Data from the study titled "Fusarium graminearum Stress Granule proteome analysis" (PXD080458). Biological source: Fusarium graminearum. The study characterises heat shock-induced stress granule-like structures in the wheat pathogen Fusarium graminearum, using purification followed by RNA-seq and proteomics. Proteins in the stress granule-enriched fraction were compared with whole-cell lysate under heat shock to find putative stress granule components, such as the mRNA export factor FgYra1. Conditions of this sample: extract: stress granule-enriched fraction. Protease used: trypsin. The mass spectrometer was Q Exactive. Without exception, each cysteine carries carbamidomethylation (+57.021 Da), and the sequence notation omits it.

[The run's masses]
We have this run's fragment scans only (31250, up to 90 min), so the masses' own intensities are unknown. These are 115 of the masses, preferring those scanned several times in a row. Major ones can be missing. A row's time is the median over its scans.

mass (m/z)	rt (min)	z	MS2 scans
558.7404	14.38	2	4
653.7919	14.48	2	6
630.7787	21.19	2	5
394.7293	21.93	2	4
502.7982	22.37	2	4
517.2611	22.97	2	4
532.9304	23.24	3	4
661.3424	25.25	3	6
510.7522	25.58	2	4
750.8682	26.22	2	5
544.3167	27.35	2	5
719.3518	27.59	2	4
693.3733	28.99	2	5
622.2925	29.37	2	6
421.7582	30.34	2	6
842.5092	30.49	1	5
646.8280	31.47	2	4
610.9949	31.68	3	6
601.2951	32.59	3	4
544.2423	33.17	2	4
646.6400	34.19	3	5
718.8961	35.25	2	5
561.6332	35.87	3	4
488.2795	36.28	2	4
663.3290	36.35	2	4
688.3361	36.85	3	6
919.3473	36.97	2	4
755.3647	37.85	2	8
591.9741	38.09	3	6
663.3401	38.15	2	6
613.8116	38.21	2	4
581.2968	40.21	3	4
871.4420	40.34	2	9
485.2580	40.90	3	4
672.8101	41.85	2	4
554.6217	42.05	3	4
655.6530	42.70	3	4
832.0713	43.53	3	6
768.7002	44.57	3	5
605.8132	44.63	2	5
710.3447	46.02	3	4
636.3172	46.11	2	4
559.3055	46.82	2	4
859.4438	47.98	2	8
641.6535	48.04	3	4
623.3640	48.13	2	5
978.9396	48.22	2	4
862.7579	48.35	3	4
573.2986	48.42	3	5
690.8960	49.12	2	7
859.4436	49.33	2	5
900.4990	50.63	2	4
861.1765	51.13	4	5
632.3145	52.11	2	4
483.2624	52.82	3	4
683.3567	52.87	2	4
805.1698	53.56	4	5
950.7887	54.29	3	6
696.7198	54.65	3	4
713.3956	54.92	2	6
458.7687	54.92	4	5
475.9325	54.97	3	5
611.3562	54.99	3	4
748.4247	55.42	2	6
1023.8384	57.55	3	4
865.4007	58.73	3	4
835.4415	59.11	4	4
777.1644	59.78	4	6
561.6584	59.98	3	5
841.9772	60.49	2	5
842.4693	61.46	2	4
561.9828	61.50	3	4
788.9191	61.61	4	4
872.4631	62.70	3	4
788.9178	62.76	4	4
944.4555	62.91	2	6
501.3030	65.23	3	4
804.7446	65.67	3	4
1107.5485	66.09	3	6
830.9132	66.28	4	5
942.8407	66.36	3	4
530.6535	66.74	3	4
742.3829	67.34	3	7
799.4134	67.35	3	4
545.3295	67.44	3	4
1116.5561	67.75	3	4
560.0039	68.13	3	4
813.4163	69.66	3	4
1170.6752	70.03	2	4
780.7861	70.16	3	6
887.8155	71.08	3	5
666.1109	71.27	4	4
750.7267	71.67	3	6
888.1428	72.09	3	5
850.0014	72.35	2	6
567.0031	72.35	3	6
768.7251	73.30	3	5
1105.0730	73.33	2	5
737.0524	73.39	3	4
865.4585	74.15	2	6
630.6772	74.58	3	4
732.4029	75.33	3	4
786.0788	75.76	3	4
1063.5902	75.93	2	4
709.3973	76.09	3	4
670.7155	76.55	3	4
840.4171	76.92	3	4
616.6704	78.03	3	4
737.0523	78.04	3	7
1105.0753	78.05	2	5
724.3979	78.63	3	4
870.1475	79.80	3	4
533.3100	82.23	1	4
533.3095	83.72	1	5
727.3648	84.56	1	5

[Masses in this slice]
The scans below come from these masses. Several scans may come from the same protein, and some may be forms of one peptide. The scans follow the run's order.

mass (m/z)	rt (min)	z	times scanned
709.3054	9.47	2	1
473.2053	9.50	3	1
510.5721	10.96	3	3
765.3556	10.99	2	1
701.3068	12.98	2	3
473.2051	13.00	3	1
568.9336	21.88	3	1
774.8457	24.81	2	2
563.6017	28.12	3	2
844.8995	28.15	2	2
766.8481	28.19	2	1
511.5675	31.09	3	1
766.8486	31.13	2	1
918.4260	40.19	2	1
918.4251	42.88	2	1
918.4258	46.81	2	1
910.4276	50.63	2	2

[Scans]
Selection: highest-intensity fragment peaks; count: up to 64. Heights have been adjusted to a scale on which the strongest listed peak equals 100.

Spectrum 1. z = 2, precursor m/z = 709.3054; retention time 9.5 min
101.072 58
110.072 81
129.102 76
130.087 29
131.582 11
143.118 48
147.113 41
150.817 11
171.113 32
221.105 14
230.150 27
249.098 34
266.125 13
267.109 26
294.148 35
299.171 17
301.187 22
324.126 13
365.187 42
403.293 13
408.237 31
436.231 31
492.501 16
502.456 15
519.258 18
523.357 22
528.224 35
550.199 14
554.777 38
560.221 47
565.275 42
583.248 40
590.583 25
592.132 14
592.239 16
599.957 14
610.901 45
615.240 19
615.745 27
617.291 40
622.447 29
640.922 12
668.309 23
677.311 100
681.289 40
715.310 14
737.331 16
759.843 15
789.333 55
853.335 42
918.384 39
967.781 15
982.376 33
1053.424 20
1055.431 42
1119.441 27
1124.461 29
Likeliest peptide: GIQHEGN(deam)GGSDAM(ox)K
How sure: 0.98
Lower-ranked matches: none found
Peak assignments: 677.31 (prec-CH4SO^2), 110.07 (imm(H)), 129.10 (y1-H2O), 101.07 (imm(Q)), 143.12 (a2), 560.22 (y11^2), 853.34 (y9), 565.28 (b5), 365.19 (y3), 147.11 (y1), 617.29 (y7-CH4SO), 681.29 (y7), 918.38 (y10-CH4SO), 294.15 (y2), 528.22 (y11-CH4SO^2), 249.10 (int(HE-H2O)), 982.38 (y10), 171.11 (b2), 436.23 (b4), 408.24 (a4), 130.09 (y1-NH3), 1124.46 (b12), 1119.44 (y11), 230.15 (y2-CH4SO), 615.75 (y12-NH3^2), 267.11 (int(HE)), 301.19 (y3-CH4SO), 1053.42 (b11), 615.24 (y12-H2O^2), 299.17 (b3), 737.33 (b7), 266.13 (int(QH))

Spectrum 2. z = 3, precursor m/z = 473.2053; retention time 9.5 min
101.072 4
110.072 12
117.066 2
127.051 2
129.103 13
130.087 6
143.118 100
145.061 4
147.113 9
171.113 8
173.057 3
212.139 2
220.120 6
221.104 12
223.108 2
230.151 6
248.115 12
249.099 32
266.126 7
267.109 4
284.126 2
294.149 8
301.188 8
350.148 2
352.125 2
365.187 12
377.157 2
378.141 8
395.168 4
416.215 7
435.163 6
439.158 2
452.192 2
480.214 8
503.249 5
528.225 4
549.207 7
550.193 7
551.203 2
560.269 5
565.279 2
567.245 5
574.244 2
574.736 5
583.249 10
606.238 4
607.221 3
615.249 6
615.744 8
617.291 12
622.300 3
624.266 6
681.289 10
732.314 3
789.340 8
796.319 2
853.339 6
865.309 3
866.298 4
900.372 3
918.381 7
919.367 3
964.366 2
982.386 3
The same neutral mass as scan 1, at another charge and at about the same time. Recurring here: that scan's b2, b5, y1, y2, y3, y7, y9 and y10.
Likeliest peptide: GIQHEGN(deam)GGSDAM(ox)K
How sure: 0.99
Lower-ranked matches: none found
Peak assignments: 143.12 (a2), 249.10 (int(HE-H2O)), 129.10 (y1-H2O), 110.07 (imm(H)), 617.29 (y7-CH4SO), 365.19 (y3), 681.29 (y7), 147.11 (y1), 615.74 (y12-NH3^2), 171.11 (b2), 789.34 (y9-CH4SO), 480.21 (y4), 294.15 (y2), 301.19 (y3-CH4SO), 918.38 (y10-CH4SO), 266.13 (int(QH)), 416.22 (y4-CH4SO), 624.27 (y6), 230.15 (y2-CH4SO), 615.25 (y12-H2O^2), 130.09 (y1-NH3), 853.34 (y9), 567.25 (y5), 560.27 (y6-CH4SO), 503.25 (y5-CH4SO), 395.17 (int(QHE)), 101.07 (imm(Q)), 267.11 (int(HE)), 145.06 (int(GS)), 732.31 (y8-CH4SO), 982.39 (y10), 622.30 (b6), 173.06 (int(GN(deam))), 439.16 (int(HEGN(deam))), 565.28 (b5), 796.32 (y8), 452.19 (int(QHEG)), 964.37 (y10-H2O), 284.13 (y5^2), 377.16 (int(QHE-H2O)), 117.07 (int(GS-CO)), 127.05 (int(GS-H2O))

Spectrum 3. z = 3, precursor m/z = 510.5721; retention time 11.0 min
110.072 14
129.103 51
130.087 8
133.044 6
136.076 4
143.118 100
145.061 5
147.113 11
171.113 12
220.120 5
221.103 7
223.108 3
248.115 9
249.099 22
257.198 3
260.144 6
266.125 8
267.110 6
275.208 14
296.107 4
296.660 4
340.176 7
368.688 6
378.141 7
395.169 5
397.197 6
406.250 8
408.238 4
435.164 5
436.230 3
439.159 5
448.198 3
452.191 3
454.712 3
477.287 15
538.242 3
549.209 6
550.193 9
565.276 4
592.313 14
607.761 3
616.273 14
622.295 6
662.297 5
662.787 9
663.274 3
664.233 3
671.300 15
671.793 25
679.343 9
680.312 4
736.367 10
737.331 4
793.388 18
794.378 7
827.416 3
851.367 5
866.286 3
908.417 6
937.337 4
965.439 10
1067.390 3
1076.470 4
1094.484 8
Relative to scan 1, this peptide measures about 112.10 Da heavier. The peaks in common include scan 1's b2, b4, b5 and y1. Moved by the same mass: scan 1's y2 to 406.25 (y3 here), y3 to 477.29 (y4 here), y7 to 793.39 (y8 here), y9 to 965.44 (y10 here), y10 to 1094.48 (y11 here).
Likeliest peptide: GIQHEGN(deam)GGSDAMKK
How sure: 0.99
Lower-ranked matches: none found
Peak assignments: 143.12 (a2), 129.10 (y1-H2O), 671.79 (y13-NH3^2), 249.10 (int(HE-H2O)), 793.39 (y8), 671.30 (y13-H2O^2), 477.29 (y4), 592.31 (y5), 616.27 (y12^2), 110.07 (imm(H)), 275.21 (y2), 171.11 (b2), 147.11 (y1), 965.44 (y10), 736.37 (y7), 679.34 (y6), 130.09 (y1-NH3), 406.25 (y3), 1094.48 (y11), 266.13 (int(QH)), 340.18 (y6^2), 622.30 (b6), 267.11 (int(HE)), 368.69 (y7^2), 397.20 (y8^2), 908.42 (y9), 260.14 (int(MK)), 145.06 (int(GS)), 851.37 (b9), 439.16 (int(HEGN(deam))), 395.17 (int(QHE)), 565.28 (b5), 408.24 (a4), 296.66 (y5^2), 1076.47 (y11-H2O), 454.71 (y9^2), 257.20 (y2-H2O), 452.19 (int(QHEG)), 607.76 (y12-NH3^2), 436.23 (b4)

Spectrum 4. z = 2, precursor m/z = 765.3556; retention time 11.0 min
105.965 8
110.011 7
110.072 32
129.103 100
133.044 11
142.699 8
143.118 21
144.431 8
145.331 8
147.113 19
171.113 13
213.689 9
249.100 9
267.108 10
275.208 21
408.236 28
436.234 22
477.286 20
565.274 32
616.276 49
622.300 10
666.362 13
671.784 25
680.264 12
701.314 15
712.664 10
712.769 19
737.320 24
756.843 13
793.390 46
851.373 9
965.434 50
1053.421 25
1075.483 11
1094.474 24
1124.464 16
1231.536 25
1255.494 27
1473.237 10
The same neutral mass as scan 3, at another charge and at about the same time. Shared peaks include scan 3's b9, y1, y2, y4, y8, y10, y11 and y12^2.
Likeliest peptide: GIQHEGN(deam)GGSDAMKK
How sure: 0.99
Lower-ranked matches: none found
Peak assignments: 129.10 (y1-H2O), 965.43 (y10), 616.28 (y12^2), 793.39 (y8), 110.07 (imm(H)), 565.27 (b5), 408.24 (a4), 1255.49 (b13), 1231.54 (y12), 1053.42 (b11), 671.78 (y13-NH3^2), 737.32 (b7), 1094.47 (y11), 436.23 (b4), 143.12 (a2), 275.21 (y2), 477.29 (y4), 147.11 (y1), 1124.46 (b12), 756.84 (prec-NH3^2), 171.11 (b2), 622.30 (b6), 267.11 (int(HE)), 851.37 (b9), 249.10 (int(HE-H2O))

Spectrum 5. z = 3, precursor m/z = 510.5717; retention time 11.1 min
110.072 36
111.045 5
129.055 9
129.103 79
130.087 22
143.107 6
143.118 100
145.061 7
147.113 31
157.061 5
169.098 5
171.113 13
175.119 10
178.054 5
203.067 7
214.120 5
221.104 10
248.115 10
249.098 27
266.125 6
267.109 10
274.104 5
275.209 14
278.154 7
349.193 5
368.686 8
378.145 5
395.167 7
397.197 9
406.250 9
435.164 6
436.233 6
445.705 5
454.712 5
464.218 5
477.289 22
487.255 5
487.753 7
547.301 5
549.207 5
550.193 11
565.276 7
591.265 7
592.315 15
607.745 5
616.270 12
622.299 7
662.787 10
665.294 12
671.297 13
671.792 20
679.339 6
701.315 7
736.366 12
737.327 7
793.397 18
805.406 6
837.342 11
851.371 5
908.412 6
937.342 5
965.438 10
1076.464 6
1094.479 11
Same precursor as scan 3 and at about the same time. Recurring here: that scan's y7^2, y8, y8^2, y9, y9^2, y10, y11 and y12^2.
Likeliest peptide: GIQHEGN(deam)GGSDAMKK
How sure: 0.99
Lower-ranked matches: none found
Peak assignments: 143.12 (a2), 129.10 (y1-H2O), 110.07 (imm(H)), 147.11 (y1), 249.10 (int(HE-H2O)), 477.29 (y4), 130.09 (y1-NH3), 671.79 (y13-NH3^2), 793.40 (y8), 592.32 (y5), 275.21 (y2), 171.11 (b2), 671.30 (y13-H2O^2), 736.37 (y7), 616.27 (y12^2), 1094.48 (y11), 965.44 (y10), 267.11 (int(HE)), 406.25 (y3), 397.20 (y8^2), 368.69 (y7^2), 565.28 (b5), 145.06 (int(GS)), 622.30 (b6), 395.17 (int(QHE)), 737.33 (b7), 203.07 (int(SD)), 266.13 (int(QH)), 1076.46 (y11-H2O), 679.34 (y6), 436.23 (b4), 908.41 (y9), 454.71 (y9^2), 445.71 (y9-H2O^2), 851.37 (b9), 274.10 (int(SDA))

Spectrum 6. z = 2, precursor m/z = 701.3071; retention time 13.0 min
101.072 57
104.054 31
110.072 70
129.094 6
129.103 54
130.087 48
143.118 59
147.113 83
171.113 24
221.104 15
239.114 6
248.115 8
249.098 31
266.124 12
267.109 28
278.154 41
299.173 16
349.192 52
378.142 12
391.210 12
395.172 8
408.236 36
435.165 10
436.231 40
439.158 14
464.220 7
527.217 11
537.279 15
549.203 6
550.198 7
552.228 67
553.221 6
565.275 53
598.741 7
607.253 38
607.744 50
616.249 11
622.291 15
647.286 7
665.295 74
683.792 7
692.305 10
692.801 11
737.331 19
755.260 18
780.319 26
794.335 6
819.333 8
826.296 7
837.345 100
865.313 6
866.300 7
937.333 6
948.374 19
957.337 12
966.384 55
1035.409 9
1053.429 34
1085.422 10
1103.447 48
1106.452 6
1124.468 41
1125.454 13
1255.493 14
Relative to scan 2, the neutral mass is about 15.99 Da lighter. Recurring here: scan 2's b2, b5, b6 and y1. Moved by the same mass: that scan's y2 to 278.15, y3 to 349.19, y4 to 464.22, y7 to 665.30, y8 to 780.32.
Likeliest peptide: GIQHEGN(deam)GGSDAMK
How sure: 0.99
Lower-ranked matches: none found
Peak assignments: 837.35 (y9), 147.11 (y1), 665.30 (y7), 110.07 (imm(H)), 552.23 (y11^2), 143.12 (a2), 101.07 (imm(Q)), 966.38 (y10), 129.10 (y1-H2O), 565.28 (b5), 349.19 (y3), 607.74 (y12-NH3^2), 130.09 (y1-NH3), 1103.45 (y11), 278.15 (y2), 1124.47 (b12), 436.23 (b4), 607.25 (y12-H2O^2), 408.24 (a4), 1053.43 (b11), 104.05 (imm(M)), 249.10 (int(HE-H2O)), 267.11 (int(HE)), 780.32 (y8), 171.11 (b2), 737.33 (b7), 948.37 (y10-H2O), 299.17 (b3), 537.28 (a5), 622.29 (b6), 1255.49 (b13), 439.16 (int(HEGN(deam))), 266.12 (int(QH)), 527.22 (b11^2), 616.25 (y12^2), 692.80 (prec-NH3^2), 692.31 (prec-H2O^2), 1035.41 (b11-H2O), 819.33 (y9-H2O), 395.17 (int(QHE)), 647.29 (y7-H2O), 464.22 (y4), 239.11 (int(HE-CO)), 1106.45 (b12-H2O)

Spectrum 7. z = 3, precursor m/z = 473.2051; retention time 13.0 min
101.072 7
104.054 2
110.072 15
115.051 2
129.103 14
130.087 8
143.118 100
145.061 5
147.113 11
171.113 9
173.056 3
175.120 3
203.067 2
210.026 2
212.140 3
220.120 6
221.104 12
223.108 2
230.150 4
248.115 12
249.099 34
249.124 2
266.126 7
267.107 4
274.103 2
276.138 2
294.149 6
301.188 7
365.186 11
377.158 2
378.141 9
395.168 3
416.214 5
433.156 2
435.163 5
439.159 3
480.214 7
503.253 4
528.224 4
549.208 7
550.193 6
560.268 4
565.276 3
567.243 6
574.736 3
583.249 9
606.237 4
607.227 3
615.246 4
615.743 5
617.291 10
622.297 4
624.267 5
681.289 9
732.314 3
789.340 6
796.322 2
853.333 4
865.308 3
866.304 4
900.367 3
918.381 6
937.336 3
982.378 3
Same precursor as scan 2, but 3 min later. The peaks in common include scan 2's y3, y4, y5, y6, y7, y8, y9 and y10.
Likeliest peptide: GIQHEGN(deam)GGSDAM(ox)K
How sure: 0.99
Lower-ranked matches: none found
Peak assignments: 143.12 (a2), 249.10 (int(HE-H2O)), 110.07 (imm(H)), 129.10 (y1-H2O), 365.19 (y3), 147.11 (y1), 617.29 (y7-CH4SO), 171.11 (b2), 681.29 (y7), 130.09 (y1-NH3), 266.13 (int(QH)), 480.21 (y4), 101.07 (imm(Q)), 301.19 (y3-CH4SO), 918.38 (y10-CH4SO), 294.15 (y2), 789.34 (y9-CH4SO), 567.24 (y5), 624.27 (y6), 615.74 (y12-NH3^2), 145.06 (int(GS)), 416.21 (y4-CH4SO), 853.33 (y9), 615.25 (y12-H2O^2), 230.15 (y2-CH4SO), 267.11 (int(HE)), 560.27 (y6-CH4SO), 622.30 (b6), 732.31 (y8-CH4SO), 982.38 (y10), 173.06 (int(GN(deam))), 395.17 (int(QHE)), 439.16 (int(HEGN(deam))), 565.28 (b5), 377.16 (int(QHE-H2O)), 203.07 (int(SD)), 796.32 (y8), 104.05 (imm(M)), 115.05 (int(GG)), 274.10 (int(SDA)), 276.14 (y2-H2O)

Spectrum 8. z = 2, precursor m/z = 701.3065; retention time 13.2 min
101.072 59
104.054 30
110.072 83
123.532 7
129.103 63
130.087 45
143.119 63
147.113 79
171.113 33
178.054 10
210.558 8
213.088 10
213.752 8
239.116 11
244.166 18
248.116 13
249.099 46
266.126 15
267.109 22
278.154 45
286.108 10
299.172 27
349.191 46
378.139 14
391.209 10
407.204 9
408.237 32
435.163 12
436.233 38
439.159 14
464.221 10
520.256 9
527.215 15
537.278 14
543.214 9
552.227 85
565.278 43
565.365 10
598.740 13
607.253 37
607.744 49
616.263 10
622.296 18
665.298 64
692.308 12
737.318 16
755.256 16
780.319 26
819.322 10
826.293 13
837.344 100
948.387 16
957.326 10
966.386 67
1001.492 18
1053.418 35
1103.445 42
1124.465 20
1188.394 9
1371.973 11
Same precursor as scan 6 and at about the same time. Recurring here: that scan's y4, y7, y8, y9, y10, y11, y11^2 and y12^2.
Likeliest peptide: GIQHEGN(deam)GGSDAMK
How sure: 0.99
Lower-ranked matches: none found
Peak assignments: 837.34 (y9), 552.23 (y11^2), 110.07 (imm(H)), 147.11 (y1), 966.39 (y10), 665.30 (y7), 129.10 (y1-H2O), 143.12 (a2), 101.07 (imm(Q)), 607.74 (y12-NH3^2), 249.10 (int(HE-H2O)), 349.19 (y3), 130.09 (y1-NH3), 278.15 (y2), 565.28 (b5), 1103.45 (y11), 436.23 (b4), 607.25 (y12-H2O^2), 1053.42 (b11), 171.11 (b2), 408.24 (a4), 104.05 (imm(M)), 299.17 (b3), 780.32 (y8), 267.11 (int(HE)), 1124.47 (b12), 622.30 (b6), 737.32 (b7), 527.22 (b11^2), 266.13 (int(QH)), 537.28 (a5), 439.16 (int(HEGN(deam))), 692.31 (prec-H2O^2), 239.12 (int(HE-CO)), 464.22 (y4), 819.32 (y9-H2O), 616.26 (y12^2), 543.21 (y11-H2O^2)

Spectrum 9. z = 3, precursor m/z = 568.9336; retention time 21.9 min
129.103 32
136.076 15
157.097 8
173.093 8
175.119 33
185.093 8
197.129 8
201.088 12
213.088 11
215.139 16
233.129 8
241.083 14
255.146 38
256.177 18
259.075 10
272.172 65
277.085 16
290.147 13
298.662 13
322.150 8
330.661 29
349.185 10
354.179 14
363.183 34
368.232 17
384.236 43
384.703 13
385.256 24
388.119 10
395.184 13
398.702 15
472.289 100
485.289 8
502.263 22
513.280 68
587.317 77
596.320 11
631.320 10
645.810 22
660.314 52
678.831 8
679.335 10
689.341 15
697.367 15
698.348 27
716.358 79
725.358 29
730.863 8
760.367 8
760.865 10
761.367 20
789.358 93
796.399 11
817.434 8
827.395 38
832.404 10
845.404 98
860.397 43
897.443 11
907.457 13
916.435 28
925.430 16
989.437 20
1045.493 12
Likeliest peptide: RVQEM(ox)EAEEDSLPR
How sure: 0.99
Lower-ranked matches: none found
Peak assignments: 472.29 (y4), 845.40 (y7), 789.36 (b6), 716.36 (y6), 587.32 (y5), 513.28 (b4), 272.17 (y2), 660.31 (b5), 384.24 (b3), 860.40 (b7), 255.15 (y2-NH3), 827.40 (y7-H2O), 175.12 (y1), 330.66 (b5^2), 725.36 (b6-CH4SO), 916.44 (y8), 698.35 (y6-H2O), 385.26 (y3), 761.37 (a6), 989.44 (b8), 256.18 (b2), 368.23 (y3-NH3), 277.09 (int(EM(ox))), 395.18 (b6^2), 201.09 (int(EA)), 596.32 (b5-CH4SO), 796.40 (b7-CH4SO), 259.08 (int(EM(ox)-H2O)), 832.40 (a7), 322.15 (b5-NH3^2), 173.09 (int(EA-CO))

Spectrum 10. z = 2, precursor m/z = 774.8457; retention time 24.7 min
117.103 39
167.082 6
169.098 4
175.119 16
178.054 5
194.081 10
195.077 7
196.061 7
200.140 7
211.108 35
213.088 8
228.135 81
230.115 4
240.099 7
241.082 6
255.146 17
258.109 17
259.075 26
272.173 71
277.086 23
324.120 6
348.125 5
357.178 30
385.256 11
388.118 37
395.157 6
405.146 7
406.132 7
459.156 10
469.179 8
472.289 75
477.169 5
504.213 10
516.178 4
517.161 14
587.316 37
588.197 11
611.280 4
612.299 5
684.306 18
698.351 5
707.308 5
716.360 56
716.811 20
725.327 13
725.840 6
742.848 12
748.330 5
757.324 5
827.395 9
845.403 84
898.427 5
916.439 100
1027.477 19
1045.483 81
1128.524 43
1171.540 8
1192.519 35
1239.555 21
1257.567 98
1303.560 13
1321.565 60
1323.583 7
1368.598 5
Against scan 9, the neutral mass is about 156.10 Da lighter. Recurring here: scan 9's y1, y2, y3, y4, y5, y6, y7 and y8. Moved by the same mass: scan 9's b3 to 228.14 (b2 here), b4 to 357.18 (b3 here), b5 to 504.21 (b4 here).
Likeliest peptide: VQEM(ox)EAEEDSLPR
How sure: 0.99
Lower-ranked matches: none found
Peak assignments: 916.44 (y8), 1257.57 (y11-CH4SO), 845.40 (y7), 228.14 (b2), 1045.48 (y9), 472.29 (y4), 272.17 (y2), 1321.57 (y11), 716.36 (y6), 1128.52 (y10-CH4SO), 587.32 (y5), 388.12 (int(EM(ox)E-H2O)), 211.11 (b2-NH3), 1192.52 (y10), 357.18 (b3), 259.08 (int(EM(ox)-H2O)), 277.09 (int(EM(ox))), 1027.48 (y9-H2O), 258.11 (int(QE)), 255.15 (y2-NH3), 175.12 (y1), 1303.56 (y11-H2O), 742.85 (prec-CH4SO^2), 385.26 (y3), 504.21 (b4), 827.40 (y7-H2O), 200.14 (a2), 406.13 (int(EM(ox)E)), 405.15 (int(QEM(ox))), 240.10 (int(QE-H2O)), 698.35 (y6-H2O), 898.43 (y8-H2O), 348.13 (int(M(ox)EA)), 477.17 (int(EM(ox)EA)), 230.12 (int(QE-CO))

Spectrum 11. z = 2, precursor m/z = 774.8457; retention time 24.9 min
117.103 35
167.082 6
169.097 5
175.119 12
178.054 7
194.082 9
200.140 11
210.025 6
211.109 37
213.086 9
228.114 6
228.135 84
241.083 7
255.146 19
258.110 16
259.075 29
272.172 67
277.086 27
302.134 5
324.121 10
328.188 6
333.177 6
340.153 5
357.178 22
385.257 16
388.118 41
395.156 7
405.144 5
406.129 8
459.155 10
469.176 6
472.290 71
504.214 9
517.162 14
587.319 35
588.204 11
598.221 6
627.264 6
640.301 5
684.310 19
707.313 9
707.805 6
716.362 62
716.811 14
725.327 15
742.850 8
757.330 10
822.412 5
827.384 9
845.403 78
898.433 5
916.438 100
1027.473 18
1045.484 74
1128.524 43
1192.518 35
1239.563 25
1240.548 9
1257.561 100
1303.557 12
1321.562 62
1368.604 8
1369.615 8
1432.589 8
The same precursor as scan 10 and at about the same time. Shared peaks include that scan's y4, y5, y6, y7, y8, y9, y10 and y11.
Likeliest peptide: VQEM(ox)EAEEDSLPR
How sure: 0.99
Lower-ranked matches: none found
Peak assignments: 916.44 (y8), 1257.56 (y11-CH4SO), 228.14 (b2), 845.40 (y7), 1045.48 (y9), 472.29 (y4), 272.17 (y2), 1321.56 (y11), 716.36 (y6), 1128.52 (y10-CH4SO), 388.12 (int(EM(ox)E-H2O)), 211.11 (b2-NH3), 1192.52 (y10), 587.32 (y5), 259.08 (int(EM(ox)-H2O)), 277.09 (int(EM(ox))), 357.18 (b3), 255.15 (y2-NH3), 1027.47 (y9-H2O), 385.26 (y3), 258.11 (int(QE)), 175.12 (y1), 1303.56 (y11-H2O), 200.14 (a2), 827.38 (y7-H2O), 504.21 (b4), 406.13 (int(EM(ox)E)), 742.85 (prec-CH4SO^2), 1432.59 (y12-NH3), 898.43 (y8-H2O), 340.15 (b3-NH3), 405.14 (int(QEM(ox)))

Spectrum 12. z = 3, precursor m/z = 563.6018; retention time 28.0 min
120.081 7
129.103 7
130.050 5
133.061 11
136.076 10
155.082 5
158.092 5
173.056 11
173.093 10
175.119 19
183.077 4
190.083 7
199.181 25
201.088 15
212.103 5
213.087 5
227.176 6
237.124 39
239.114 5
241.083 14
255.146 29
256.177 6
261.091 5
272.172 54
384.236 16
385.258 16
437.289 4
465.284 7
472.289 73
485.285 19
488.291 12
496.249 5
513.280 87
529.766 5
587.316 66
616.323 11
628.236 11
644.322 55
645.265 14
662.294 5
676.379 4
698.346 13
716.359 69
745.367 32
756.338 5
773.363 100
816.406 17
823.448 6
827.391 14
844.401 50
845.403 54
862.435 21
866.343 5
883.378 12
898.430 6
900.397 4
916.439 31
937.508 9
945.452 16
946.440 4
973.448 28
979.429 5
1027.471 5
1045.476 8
Relative to scan 9, this peptide measures about 16.00 Da lighter. Recurring here: that scan's y1, y2, y3, y4, y5, y6, y7 and y8. Shifted by that mass: scan 9's b5 to 644.32, b6 to 773.36, b7 to 844.40, b8 to 973.45.
Likeliest peptide: RVQEMEAEEDSLPR
How sure: 0.99
Lower-ranked matches: none found
Peak assignments: 773.36 (b6), 513.28 (b4), 472.29 (y4), 716.36 (y6), 587.32 (y5), 644.32 (b5), 272.17 (y2), 845.40 (y7), 844.40 (b7), 745.37 (a6), 916.44 (y8), 255.15 (y2-NH3), 973.45 (b8), 175.12 (y1), 485.29 (a4), 816.41 (a7), 384.24 (b3), 945.45 (a8), 385.26 (y3), 201.09 (int(EA)), 827.39 (y7-H2O), 698.35 (y6-H2O), 616.32 (a5), 173.09 (int(EA-CO)), 1045.48 (y9), 120.08 (b2-NH3^2), 898.43 (y8-H2O), 256.18 (b2), 496.25 (b4-NH3), 1027.47 (y9-H2O), 756.34 (b6-NH3), 158.09 (y1-NH3), 261.09 (int(EM)), 183.08 (int(EA-H2O))

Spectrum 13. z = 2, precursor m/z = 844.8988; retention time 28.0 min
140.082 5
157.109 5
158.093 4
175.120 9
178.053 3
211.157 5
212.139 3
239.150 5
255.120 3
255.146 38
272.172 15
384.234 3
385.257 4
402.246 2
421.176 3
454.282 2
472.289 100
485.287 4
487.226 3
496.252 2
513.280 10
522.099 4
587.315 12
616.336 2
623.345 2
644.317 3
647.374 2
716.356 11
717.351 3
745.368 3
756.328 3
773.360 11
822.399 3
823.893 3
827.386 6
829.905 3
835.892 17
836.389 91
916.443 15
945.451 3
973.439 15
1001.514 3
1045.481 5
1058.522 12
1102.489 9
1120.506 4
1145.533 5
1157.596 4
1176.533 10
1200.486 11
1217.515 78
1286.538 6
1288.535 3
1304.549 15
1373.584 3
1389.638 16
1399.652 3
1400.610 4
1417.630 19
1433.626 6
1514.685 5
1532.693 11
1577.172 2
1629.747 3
The same neutral mass as scan 12, in a different charge state and at about the same time. Shared peaks include scan 12's y1, y2, y3, y4, y5, y6, y8 and y9.
Likeliest peptide: RVQEMEAEEDSLPR
How sure: 0.99
Lower-ranked matches: none found
Peak assignments: 472.29 (y4), 836.39 (prec-NH3^2), 1217.52 (b10), 255.15 (y2-NH3), 1417.63 (b12), 835.89 (prec-H2O^2), 1389.64 (a12), 1304.55 (b11), 272.17 (y2), 916.44 (y8), 973.44 (b8), 587.32 (y5), 1200.49 (b10-NH3), 716.36 (y6), 773.36 (b6), 1532.69 (y13), 1176.53 (y10), 513.28 (b4), 1102.49 (b9), 175.12 (y1), 1286.54 (b11-H2O), 1433.63 (y12), 1514.69 (b13), 157.11 (y1-H2O), 239.15 (b2-NH3), 1045.48 (y9), 1400.61 (b12-NH3), 158.09 (y1-NH3), 485.29 (a4), 385.26 (y3), 487.23 (b8^2), 745.37 (a6), 1288.54 (y11-NH3), 945.45 (a8), 756.33 (b6-NH3), 384.23 (b3), 644.32 (b5), 496.25 (b4-NH3), 454.28 (y4-H2O)

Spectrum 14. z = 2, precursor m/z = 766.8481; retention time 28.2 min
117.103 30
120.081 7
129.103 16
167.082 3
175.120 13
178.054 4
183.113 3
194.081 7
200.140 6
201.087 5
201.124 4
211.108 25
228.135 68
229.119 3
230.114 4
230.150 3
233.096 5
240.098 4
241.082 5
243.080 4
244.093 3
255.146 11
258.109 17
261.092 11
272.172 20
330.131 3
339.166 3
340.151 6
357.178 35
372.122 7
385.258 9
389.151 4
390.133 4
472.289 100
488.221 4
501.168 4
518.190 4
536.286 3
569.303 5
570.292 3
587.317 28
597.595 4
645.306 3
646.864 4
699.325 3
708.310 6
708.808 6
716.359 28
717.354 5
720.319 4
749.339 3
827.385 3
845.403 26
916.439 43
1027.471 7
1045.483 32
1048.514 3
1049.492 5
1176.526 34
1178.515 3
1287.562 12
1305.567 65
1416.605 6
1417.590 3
Relative to scan 10, the neutral mass is about 16.00 Da lighter. Shared peaks include scan 10's y2, y3, y4, y5, y6, y7, y8 and y9. Shifted by that mass: scan 10's b4 to 488.22, y10 to 1176.53, y11 to 1305.57.
Likeliest peptide: VQEMEAEEDSLPR
How sure: 0.99
Lower-ranked matches: none found
Peak assignments: 472.29 (y4), 228.14 (b2), 1305.57 (y11), 916.44 (y8), 357.18 (b3), 1176.53 (y10), 1045.48 (y9), 716.36 (y6), 587.32 (y5), 845.40 (y7), 211.11 (b2-NH3), 272.17 (y2), 258.11 (int(QE)), 175.12 (y1), 1287.56 (y11-H2O), 255.15 (y2-NH3), 261.09 (int(EM)), 385.26 (y3), 372.12 (int(EME-H2O)), 1027.47 (y9-H2O), 1416.61 (y12-NH3), 340.15 (b3-NH3), 200.14 (a2), 708.81 (y12-NH3^2), 708.31 (y12-H2O^2), 201.09 (int(EA)), 233.10 (int(EM-CO)), 569.30 (y5-H2O), 243.08 (int(EM-H2O)), 230.11 (int(QE-CO)), 201.12 (int(SL)), 390.13 (int(EME)), 389.15 (int(QEM)), 240.10 (int(QE-H2O)), 488.22 (b4), 518.19 (int(QEME)), 330.13 (int(EAE)), 339.17 (b3-H2O), 183.11 (int(SL-H2O)), 827.39 (y7-H2O), 570.29 (y5-NH3)

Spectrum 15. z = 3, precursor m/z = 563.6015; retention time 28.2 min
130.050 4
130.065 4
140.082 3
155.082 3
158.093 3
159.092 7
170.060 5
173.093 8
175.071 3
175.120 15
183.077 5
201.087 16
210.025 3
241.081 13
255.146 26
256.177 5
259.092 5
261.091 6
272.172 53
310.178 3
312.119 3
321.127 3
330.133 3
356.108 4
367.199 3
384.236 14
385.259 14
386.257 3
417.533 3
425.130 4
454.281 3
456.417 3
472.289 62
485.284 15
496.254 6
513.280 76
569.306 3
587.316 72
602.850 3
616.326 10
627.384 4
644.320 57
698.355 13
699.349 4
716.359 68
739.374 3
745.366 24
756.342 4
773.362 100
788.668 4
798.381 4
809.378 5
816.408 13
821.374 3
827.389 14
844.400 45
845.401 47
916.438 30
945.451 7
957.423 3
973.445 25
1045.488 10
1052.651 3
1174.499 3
Same neutral mass as scan 13, at another charge and at about the same time. Shared peaks include scan 13's y1, y2, y3, y4, y5, y6, y8 and y9.
Likeliest peptide: RVQEMEAEEDSLPR
How sure: 0.99
Lower-ranked matches: none found
Peak assignments: 773.36 (b6), 513.28 (b4), 587.32 (y5), 716.36 (y6), 472.29 (y4), 644.32 (b5), 272.17 (y2), 845.40 (y7), 844.40 (b7), 916.44 (y8), 255.15 (y2-NH3), 973.45 (b8), 745.37 (a6), 201.09 (int(EA)), 485.28 (a4), 175.12 (y1), 384.24 (b3), 385.26 (y3), 827.39 (y7-H2O), 816.41 (a7), 241.08 (int(EE-H2O)), 698.36 (y6-H2O), 616.33 (a5), 1045.49 (y9), 173.09 (int(EA-CO)), 945.45 (a8), 496.25 (b4-NH3), 261.09 (int(EM)), 256.18 (b2), 183.08 (int(EA-H2O)), 259.09 (int(EE)), 756.34 (b6-NH3), 569.31 (y5-H2O), 454.28 (y4-H2O), 330.13 (int(EAE)), 158.09 (y1-NH3), 312.12 (int(EAE-H2O))

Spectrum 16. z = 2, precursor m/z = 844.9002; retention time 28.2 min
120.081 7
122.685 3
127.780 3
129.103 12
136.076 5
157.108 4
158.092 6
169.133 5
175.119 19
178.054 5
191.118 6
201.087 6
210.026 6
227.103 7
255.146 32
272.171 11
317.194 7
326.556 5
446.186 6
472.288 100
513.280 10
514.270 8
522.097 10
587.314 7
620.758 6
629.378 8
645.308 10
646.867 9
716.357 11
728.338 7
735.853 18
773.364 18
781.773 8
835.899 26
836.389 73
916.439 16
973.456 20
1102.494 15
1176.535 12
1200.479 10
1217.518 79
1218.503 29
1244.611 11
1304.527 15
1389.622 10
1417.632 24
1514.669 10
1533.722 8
The same neutral mass as scan 12, at another charge and at about the same time. Shared peaks include that scan's b6, b8, y1, y2, y4, y5, y6 and y8.
Likeliest peptide: RVQEMEAEEDSLPR
How sure: 0.99
Lower-ranked matches: none found
Peak assignments: 472.29 (y4), 1217.52 (b10), 836.39 (prec-NH3^2), 255.15 (y2-NH3), 835.90 (prec-H2O^2), 1417.63 (b12), 973.46 (b8), 175.12 (y1), 773.36 (b6), 916.44 (y8), 1304.53 (b11), 1102.49 (b9), 1176.54 (y10), 272.17 (y2), 716.36 (y6), 1514.67 (b13), 1200.48 (b10-NH3), 513.28 (b4), 587.31 (y5), 201.09 (int(EA)), 158.09 (y1-NH3), 157.11 (y1-H2O)

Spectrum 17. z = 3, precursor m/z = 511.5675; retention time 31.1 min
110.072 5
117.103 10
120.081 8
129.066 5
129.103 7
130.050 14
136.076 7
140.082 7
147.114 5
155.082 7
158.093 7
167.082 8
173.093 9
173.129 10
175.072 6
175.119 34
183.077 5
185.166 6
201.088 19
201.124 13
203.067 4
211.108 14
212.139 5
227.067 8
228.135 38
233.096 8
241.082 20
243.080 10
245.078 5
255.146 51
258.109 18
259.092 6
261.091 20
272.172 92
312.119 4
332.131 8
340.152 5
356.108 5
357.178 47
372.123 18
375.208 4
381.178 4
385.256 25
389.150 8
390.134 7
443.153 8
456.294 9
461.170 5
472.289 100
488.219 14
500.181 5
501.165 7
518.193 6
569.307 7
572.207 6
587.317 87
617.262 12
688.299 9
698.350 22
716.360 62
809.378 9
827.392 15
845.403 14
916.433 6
The same neutral mass as scan 14, in a different charge state, but 3 min later. The peaks in common include scan 14's y1, y2, y3, y4, y5, y6, y7 and y8.
Likeliest peptide: VQEMEAEEDSLPR
How sure: 0.99
Lower-ranked matches: none found
Peak assignments: 472.29 (y4), 272.17 (y2), 587.32 (y5), 716.36 (y6), 255.15 (y2-NH3), 357.18 (b3), 228.14 (b2), 175.12 (y1), 385.26 (y3), 698.35 (y6-H2O), 241.08 (int(EE-H2O)), 261.09 (int(EM)), 201.09 (int(EA)), 258.11 (int(QE)), 372.12 (int(EME-H2O)), 827.39 (y7-H2O), 845.40 (y7), 488.22 (b4), 211.11 (b2-NH3), 201.12 (int(SL)), 617.26 (b5), 243.08 (int(EM-H2O)), 173.13 (int(SL-CO)), 173.09 (int(EA-CO)), 688.30 (b6), 389.15 (int(QEM)), 332.13 (int(MEA)), 227.07 (int(ED-H2O)), 233.10 (int(EM-CO)), 569.31 (y5-H2O), 390.13 (int(EME)), 158.09 (y1-NH3), 518.19 (int(QEME)), 259.09 (int(EE)), 175.07 (int(DS-CO)), 916.43 (y8), 461.17 (int(EMEA)), 245.08 (int(ED)), 340.15 (b3-NH3), 183.08 (int(EA-H2O)), 203.07 (int(DS))

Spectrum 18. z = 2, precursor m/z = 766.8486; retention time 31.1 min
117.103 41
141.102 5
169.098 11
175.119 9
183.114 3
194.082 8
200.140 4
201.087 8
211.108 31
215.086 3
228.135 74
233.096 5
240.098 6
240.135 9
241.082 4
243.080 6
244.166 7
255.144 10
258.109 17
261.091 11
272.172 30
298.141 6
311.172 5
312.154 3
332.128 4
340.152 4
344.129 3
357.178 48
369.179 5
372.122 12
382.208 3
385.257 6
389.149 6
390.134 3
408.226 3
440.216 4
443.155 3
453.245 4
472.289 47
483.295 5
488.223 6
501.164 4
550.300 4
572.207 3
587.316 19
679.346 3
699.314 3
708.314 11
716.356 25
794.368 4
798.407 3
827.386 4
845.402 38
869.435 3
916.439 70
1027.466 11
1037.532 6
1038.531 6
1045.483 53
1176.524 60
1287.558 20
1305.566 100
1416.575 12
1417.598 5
Same precursor as scan 14, but 3 min later. The peaks in common include scan 14's y4, y5, y6, y7, y8, y9, y10 and y11.
Likeliest peptide: VQEMEAEEDSLPR
How sure: 0.99
Lower-ranked matches: none found
Peak assignments: 1305.57 (y11), 228.14 (b2), 916.44 (y8), 1176.52 (y10), 1045.48 (y9), 357.18 (b3), 472.29 (y4), 845.40 (y7), 211.11 (b2-NH3), 272.17 (y2), 716.36 (y6), 1287.56 (y11-H2O), 587.32 (y5), 258.11 (int(QE)), 372.12 (int(EME-H2O)), 708.31 (y12-H2O^2), 261.09 (int(EM)), 1027.47 (y9-H2O), 255.14 (y2-NH3), 175.12 (y1), 385.26 (y3), 243.08 (int(EM-H2O)), 488.22 (b4), 389.15 (int(QEM)), 240.10 (int(QE-H2O)), 233.10 (int(EM-CO)), 340.15 (b3-NH3), 200.14 (a2), 827.39 (y7-H2O), 332.13 (int(MEA)), 390.13 (int(EME))
Probably mixed in: EAAPAPAAAAAPAEAPAADEAPAAPK, 3+, precursor 766.39. Ions: 201.09 (b2), 244.17 (y2), 369.18 (b4), 440.22 (b5), 483.30 (y5), 679.35 (b8), 798.41 (y8), 869.44 (y9), 1037.53 (y11)

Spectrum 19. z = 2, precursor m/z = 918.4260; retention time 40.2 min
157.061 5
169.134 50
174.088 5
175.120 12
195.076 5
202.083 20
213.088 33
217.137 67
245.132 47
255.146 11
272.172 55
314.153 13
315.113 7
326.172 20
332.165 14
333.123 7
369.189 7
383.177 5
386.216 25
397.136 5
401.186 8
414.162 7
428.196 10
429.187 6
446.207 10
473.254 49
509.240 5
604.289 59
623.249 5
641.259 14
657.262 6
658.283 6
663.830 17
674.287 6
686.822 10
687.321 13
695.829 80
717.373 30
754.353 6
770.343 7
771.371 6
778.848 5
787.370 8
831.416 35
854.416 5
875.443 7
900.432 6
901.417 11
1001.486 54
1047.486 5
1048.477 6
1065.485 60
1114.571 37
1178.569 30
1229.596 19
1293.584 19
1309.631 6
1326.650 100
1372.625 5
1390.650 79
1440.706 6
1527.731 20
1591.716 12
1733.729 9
Likeliest peptide: LMSNPDLM(ox)SNLMSNPR
How sure: 0.99
Lower-ranked matches: none found
Peak assignments: 1326.65 (y12-CH4SO), 695.83 (y12^2), 1390.65 (y12), 217.14 (a2), 1065.49 (y9), 604.29 (y5), 272.17 (y2), 1001.49 (y9-CH4SO), 245.13 (b2), 1114.57 (y10-CH4SO), 831.42 (y7), 213.09 (int(PD)), 1178.57 (y10), 717.37 (y6), 386.22 (y3), 1527.73 (y14-CH4SO), 202.08 (int(SN)), 326.17 (int(PDL)), 1229.60 (y11-CH4SO), 663.83 (y12-CH4SO^2), 332.17 (b3), 641.26 (b6-NH3), 314.15 (b3-H2O), 687.32 (y12-NH3^2), 1591.72 (y14), 175.12 (y1), 255.15 (y2-NH3), 901.42 (y8-NH3), 686.82 (y12-H2O^2), 446.21 (b4), 428.20 (b4-H2O), 414.16 (int(SNPD)), 369.19 (y3-NH3), 333.12 (int(MSN)), 315.11 (int(MSN-H2O)), 754.35 (b7-NH3), 658.28 (b6), 900.43 (y8-H2O), 674.29 (int(PDLM(ox)SN)), 771.37 (b7), 174.09 (int(SN-CO))

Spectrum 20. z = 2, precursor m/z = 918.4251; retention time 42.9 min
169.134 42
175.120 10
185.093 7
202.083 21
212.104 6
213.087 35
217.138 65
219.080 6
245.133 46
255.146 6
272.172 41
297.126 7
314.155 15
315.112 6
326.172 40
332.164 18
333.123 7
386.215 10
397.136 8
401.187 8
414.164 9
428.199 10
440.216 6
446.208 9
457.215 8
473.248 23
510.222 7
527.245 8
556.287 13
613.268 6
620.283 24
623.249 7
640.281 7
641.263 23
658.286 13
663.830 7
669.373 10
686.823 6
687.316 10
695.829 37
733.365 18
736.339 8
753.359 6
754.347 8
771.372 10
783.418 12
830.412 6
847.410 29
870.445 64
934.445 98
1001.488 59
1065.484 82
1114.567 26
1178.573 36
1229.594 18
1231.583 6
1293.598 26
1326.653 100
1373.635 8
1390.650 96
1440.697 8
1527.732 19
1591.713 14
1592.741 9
The same precursor as scan 19, but 3 min later. A modification may sit on another residue here, which would move the fragments between the two sites. The peaks in common include scan 19's y1, y2, y3, y9, y10, y12, y12^2 and y14.
Likeliest peptide: LMSNPDLMSNLM(ox)SNPR
How sure: 0.99
Lower-ranked matches: none found
Peak assignments: 1326.65 (y12-CH4SO), 934.45 (y8), 1390.65 (y12), 1065.48 (y9), 217.14 (a2), 870.45 (y8-CH4SO), 1001.49 (y9-CH4SO), 245.13 (b2), 272.17 (y2), 326.17 (int(PDL)), 695.83 (y12^2), 1178.57 (y10), 213.09 (int(PD)), 847.41 (y7), 1293.60 (y11), 1114.57 (y10-CH4SO), 620.28 (y5), 473.25 (y4), 641.26 (b6-NH3), 202.08 (int(SN)), 1527.73 (y14-CH4SO), 733.37 (y6), 1229.59 (y11-CH4SO), 332.16 (b3), 314.16 (b3-H2O), 1591.71 (y14), 556.29 (y5-CH4SO), 658.29 (b6), 783.42 (y7-CH4SO), 386.22 (y3), 669.37 (y6-CH4SO), 428.20 (b4-H2O), 175.12 (y1), 687.32 (y12-NH3^2), 771.37 (b7), 446.21 (b4), 414.16 (int(SNPD)), 457.22 (int(PDLM)), 754.35 (b7-NH3), 1440.70 (y13-CH4SO), 640.28 (b6-H2O), 185.09 (int(PD-CO)), 333.12 (int(MSN)), 663.83 (y12-CH4SO^2), 255.15 (y2-NH3), 212.10 (int(NP)), 440.22 (int(NPDL)), 753.36 (b7-H2O), 315.11 (int(MSN-H2O)), 219.08 (int(MS)), 686.82 (y12-H2O^2)

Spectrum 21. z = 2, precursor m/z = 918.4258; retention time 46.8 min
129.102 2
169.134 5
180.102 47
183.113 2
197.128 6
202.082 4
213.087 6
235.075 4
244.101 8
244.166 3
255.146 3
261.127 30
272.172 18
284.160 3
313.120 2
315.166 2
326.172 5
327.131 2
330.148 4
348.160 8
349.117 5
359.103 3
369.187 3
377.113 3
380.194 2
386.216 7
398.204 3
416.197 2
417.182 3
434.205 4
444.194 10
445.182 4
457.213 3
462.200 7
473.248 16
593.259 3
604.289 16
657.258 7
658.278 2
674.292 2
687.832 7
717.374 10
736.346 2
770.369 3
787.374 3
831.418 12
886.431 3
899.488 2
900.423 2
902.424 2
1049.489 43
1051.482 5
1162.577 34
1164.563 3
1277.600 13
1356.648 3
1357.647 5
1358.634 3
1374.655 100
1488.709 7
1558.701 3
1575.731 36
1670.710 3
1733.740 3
Same precursor as scan 19, but 7 min later. A modification may sit on another residue here, which would move the fragments between the two sites. Shared peaks include scan 19's y2, y3, y5, y6 and y7.
Likeliest peptide: LM(ox)SNPDLMSNLMSNPR
How sure: 0.99
Lower-ranked matches: none found
Peak assignments: 1374.66 (y12), 1049.49 (y9), 1575.73 (y14), 1162.58 (y10), 261.13 (b2), 272.17 (y2), 473.25 (y4), 604.29 (y5), 1277.60 (y11), 831.42 (y7), 444.19 (b4-H2O), 717.37 (y6), 348.16 (b3), 386.22 (y3), 657.26 (b6-NH3), 1488.71 (y13), 687.83 (y12^2), 462.20 (b4), 197.13 (b2-CH4SO), 213.09 (int(PD)), 349.12 (int(M(ox)SN)), 1357.65 (y12-H2O 13C), 326.17 (int(PDL)), 202.08 (int(SN)), 235.08 (int(M(ox)S)), 330.15 (b3-H2O), 1356.65 (y12-H2O), 284.16 (b3-CH4SO), 886.43 (prec-CH4SO^2), 255.15 (y2-NH3), 398.20 (b4-CH4SO), 1558.70 (y14-NH3), 369.19 (y3-NH3), 787.37 (b7), 457.21 (int(PDLM)), 315.17 (int(SNL)), 736.35 (y13-NH3^2), 327.13 (int(NPD))

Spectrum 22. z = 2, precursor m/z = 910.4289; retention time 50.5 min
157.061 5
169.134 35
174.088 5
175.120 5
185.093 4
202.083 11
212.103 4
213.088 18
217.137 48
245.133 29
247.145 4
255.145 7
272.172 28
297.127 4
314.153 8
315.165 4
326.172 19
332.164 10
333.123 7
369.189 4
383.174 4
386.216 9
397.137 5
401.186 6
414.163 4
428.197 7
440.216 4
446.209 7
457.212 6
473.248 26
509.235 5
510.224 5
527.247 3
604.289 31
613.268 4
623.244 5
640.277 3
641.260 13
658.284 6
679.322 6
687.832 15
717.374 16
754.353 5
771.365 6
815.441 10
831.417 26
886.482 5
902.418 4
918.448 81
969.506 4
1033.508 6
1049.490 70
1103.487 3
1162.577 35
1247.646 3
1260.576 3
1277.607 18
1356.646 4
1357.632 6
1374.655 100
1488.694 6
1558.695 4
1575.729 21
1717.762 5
Compared with scan 20, the neutral mass is about 15.99 Da lighter. The peaks in common include that scan's b3, b4, b6, b7, y1, y2, y3 and y4. Shifted by that mass: that scan's y5 to 604.29, y6 to 717.37, y7 to 831.42, y8 to 918.45, y9 to 1049.49.
Likeliest peptide: LMSNPDLMSNLMSNPR
How sure: 0.99
Lower-ranked matches: none found
Peak assignments: 1374.66 (y12), 918.45 (y8), 1049.49 (y9), 217.14 (a2), 1162.58 (y10), 604.29 (y5), 245.13 (b2), 272.17 (y2), 831.42 (y7), 473.25 (y4), 1575.73 (y14), 326.17 (int(PDL)), 1277.61 (y11), 213.09 (int(PD)), 717.37 (y6), 687.83 (y12^2), 641.26 (b6-NH3), 202.08 (int(SN)), 332.16 (b3), 386.22 (y3), 314.15 (b3-H2O), 446.21 (b4), 428.20 (b4-H2O), 255.15 (y2-NH3), 333.12 (int(MSN)), 1488.69 (y13), 771.37 (b7), 658.28 (b6), 679.32 (y12-NH3^2), 457.21 (int(PDLM)), 1357.63 (y12-NH3), 754.35 (b7-NH3), 175.12 (y1), 174.09 (int(SN-CO)), 212.10 (int(NP)), 1356.65 (y12-H2O), 440.22 (int(NPDL)), 185.09 (int(PD-CO)), 902.42 (b8), 315.17 (int(SNL)), 369.19 (y3-NH3), 1558.70 (y14-NH3), 414.16 (int(SNPD)), 1260.58 (y11-NH3), 640.28 (b6-H2O), 1103.49 (b10)

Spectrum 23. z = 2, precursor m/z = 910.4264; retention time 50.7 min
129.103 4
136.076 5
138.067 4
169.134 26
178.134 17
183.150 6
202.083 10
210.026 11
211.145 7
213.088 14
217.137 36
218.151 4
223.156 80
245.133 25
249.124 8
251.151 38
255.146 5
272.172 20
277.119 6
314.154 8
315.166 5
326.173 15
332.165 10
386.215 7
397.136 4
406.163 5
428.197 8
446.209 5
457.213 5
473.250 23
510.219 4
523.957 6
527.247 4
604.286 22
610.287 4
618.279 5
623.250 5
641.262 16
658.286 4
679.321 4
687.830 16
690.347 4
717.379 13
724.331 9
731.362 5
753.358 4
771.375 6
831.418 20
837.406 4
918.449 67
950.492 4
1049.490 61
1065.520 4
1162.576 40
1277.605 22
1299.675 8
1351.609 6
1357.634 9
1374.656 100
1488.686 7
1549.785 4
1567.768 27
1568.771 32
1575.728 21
The same precursor as scan 22 and at about the same time. Shared peaks include that scan's y8, y9, y10, y11, y12, y12^2, y13 and y14.
Likeliest peptide: LMSNPDLMSNLMSNPR
How sure: 0.99
Lower-ranked matches: none found
Peak assignments: 1374.66 (y12), 918.45 (y8), 1049.49 (y9), 1162.58 (y10), 217.14 (a2), 245.13 (b2), 473.25 (y4), 604.29 (y5), 1277.61 (y11), 1575.73 (y14), 272.17 (y2), 831.42 (y7), 687.83 (y12^2), 641.26 (b6-NH3), 326.17 (int(PDL)), 213.09 (int(PD)), 717.38 (y6), 332.17 (b3), 202.08 (int(SN)), 1357.63 (y12-NH3), 314.15 (b3-H2O), 428.20 (b4-H2O), 1488.69 (y13), 386.22 (y3), 771.38 (b7), 255.15 (y2-NH3), 446.21 (b4), 457.21 (int(PDLM)), 315.17 (int(SNL)), 679.32 (y12-NH3^2), 658.29 (b6), 753.36 (b7-H2O)
Probably mixed in: HIPLYEDLLNNYDAK, 2+, precursor 909.46. Ions: 218.15 (y2), 251.15 (b2), 610.29 (y5), 724.33 (y6), 950.49 (y8), 1065.52 (y9), 1567.77 (y13)

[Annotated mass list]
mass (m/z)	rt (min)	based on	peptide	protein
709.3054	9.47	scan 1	GIQHEGN(deam)GGSDAM(ox)K	RING-CH-type domain-containing protein (A0A9N8WV03)
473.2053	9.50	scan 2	GIQHEGN(deam)GGSDAM(ox)K	RING-CH-type domain-containing protein (A0A9N8WV03)
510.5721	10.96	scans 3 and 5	GIQHEGN(deam)GGSDAMKK	RING-CH-type domain-containing protein (A0A9N8WV03)
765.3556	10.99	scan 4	GIQHEGN(deam)GGSDAMKK	RING-CH-type domain-containing protein (A0A9N8WV03)
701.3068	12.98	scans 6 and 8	GIQHEGN(deam)GGSDAMK	RING-CH-type domain-containing protein (A0A9N8WV03)
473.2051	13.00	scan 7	GIQHEGN(deam)GGSDAM(ox)K	RING-CH-type domain-containing protein (A0A9N8WV03)
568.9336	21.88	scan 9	RVQEM(ox)EAEEDSLPR	RING-CH-type domain-containing protein (A0A9N8WV03)
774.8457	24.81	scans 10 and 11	VQEM(ox)EAEEDSLPR	RING-CH-type domain-containing protein (A0A9N8WV03)
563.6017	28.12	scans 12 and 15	RVQEMEAEEDSLPR	RING-CH-type domain-containing protein (A0A9N8WV03)
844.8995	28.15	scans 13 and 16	RVQEMEAEEDSLPR	RING-CH-type domain-containing protein (A0A9N8WV03)
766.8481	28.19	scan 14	VQEMEAEEDSLPR	RING-CH-type domain-containing protein (A0A9N8WV03)
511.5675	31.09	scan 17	VQEMEAEEDSLPR	RING-CH-type domain-containing protein (A0A9N8WV03)
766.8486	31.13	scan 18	VQEMEAEEDSLPR	RING-CH-type domain-containing protein (A0A9N8WV03)
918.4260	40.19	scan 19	LMSNPDLM(ox)SNLMSNPR	RING-CH-type domain-containing protein (A0A9N8WV03)
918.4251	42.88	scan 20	LMSNPDLMSNLM(ox)SNPR	RING-CH-type domain-containing protein (A0A9N8WV03)
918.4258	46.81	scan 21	LM(ox)SNPDLMSNLMSNPR	RING-CH-type domain-containing protein (A0A9N8WV03)
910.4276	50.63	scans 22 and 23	LMSNPDLMSNLMSNPR	RING-CH-type domain-containing protein (A0A9N8WV03)

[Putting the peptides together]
- Scans 1, 2, 3, 4, 5, 6, 7, 8, 9, 10, 11, 12, 13, 14, 15, 16, 17, 18, 19, 20, 21, 22 and 23: 5 peptides of RING-CH-type domain-containing protein (MDCFG202_LOCUS389565, A0A9N8WV03, Gibberella zeae). These scans cover residues 756-770, 778-791 and 846-861 of its 923 residues.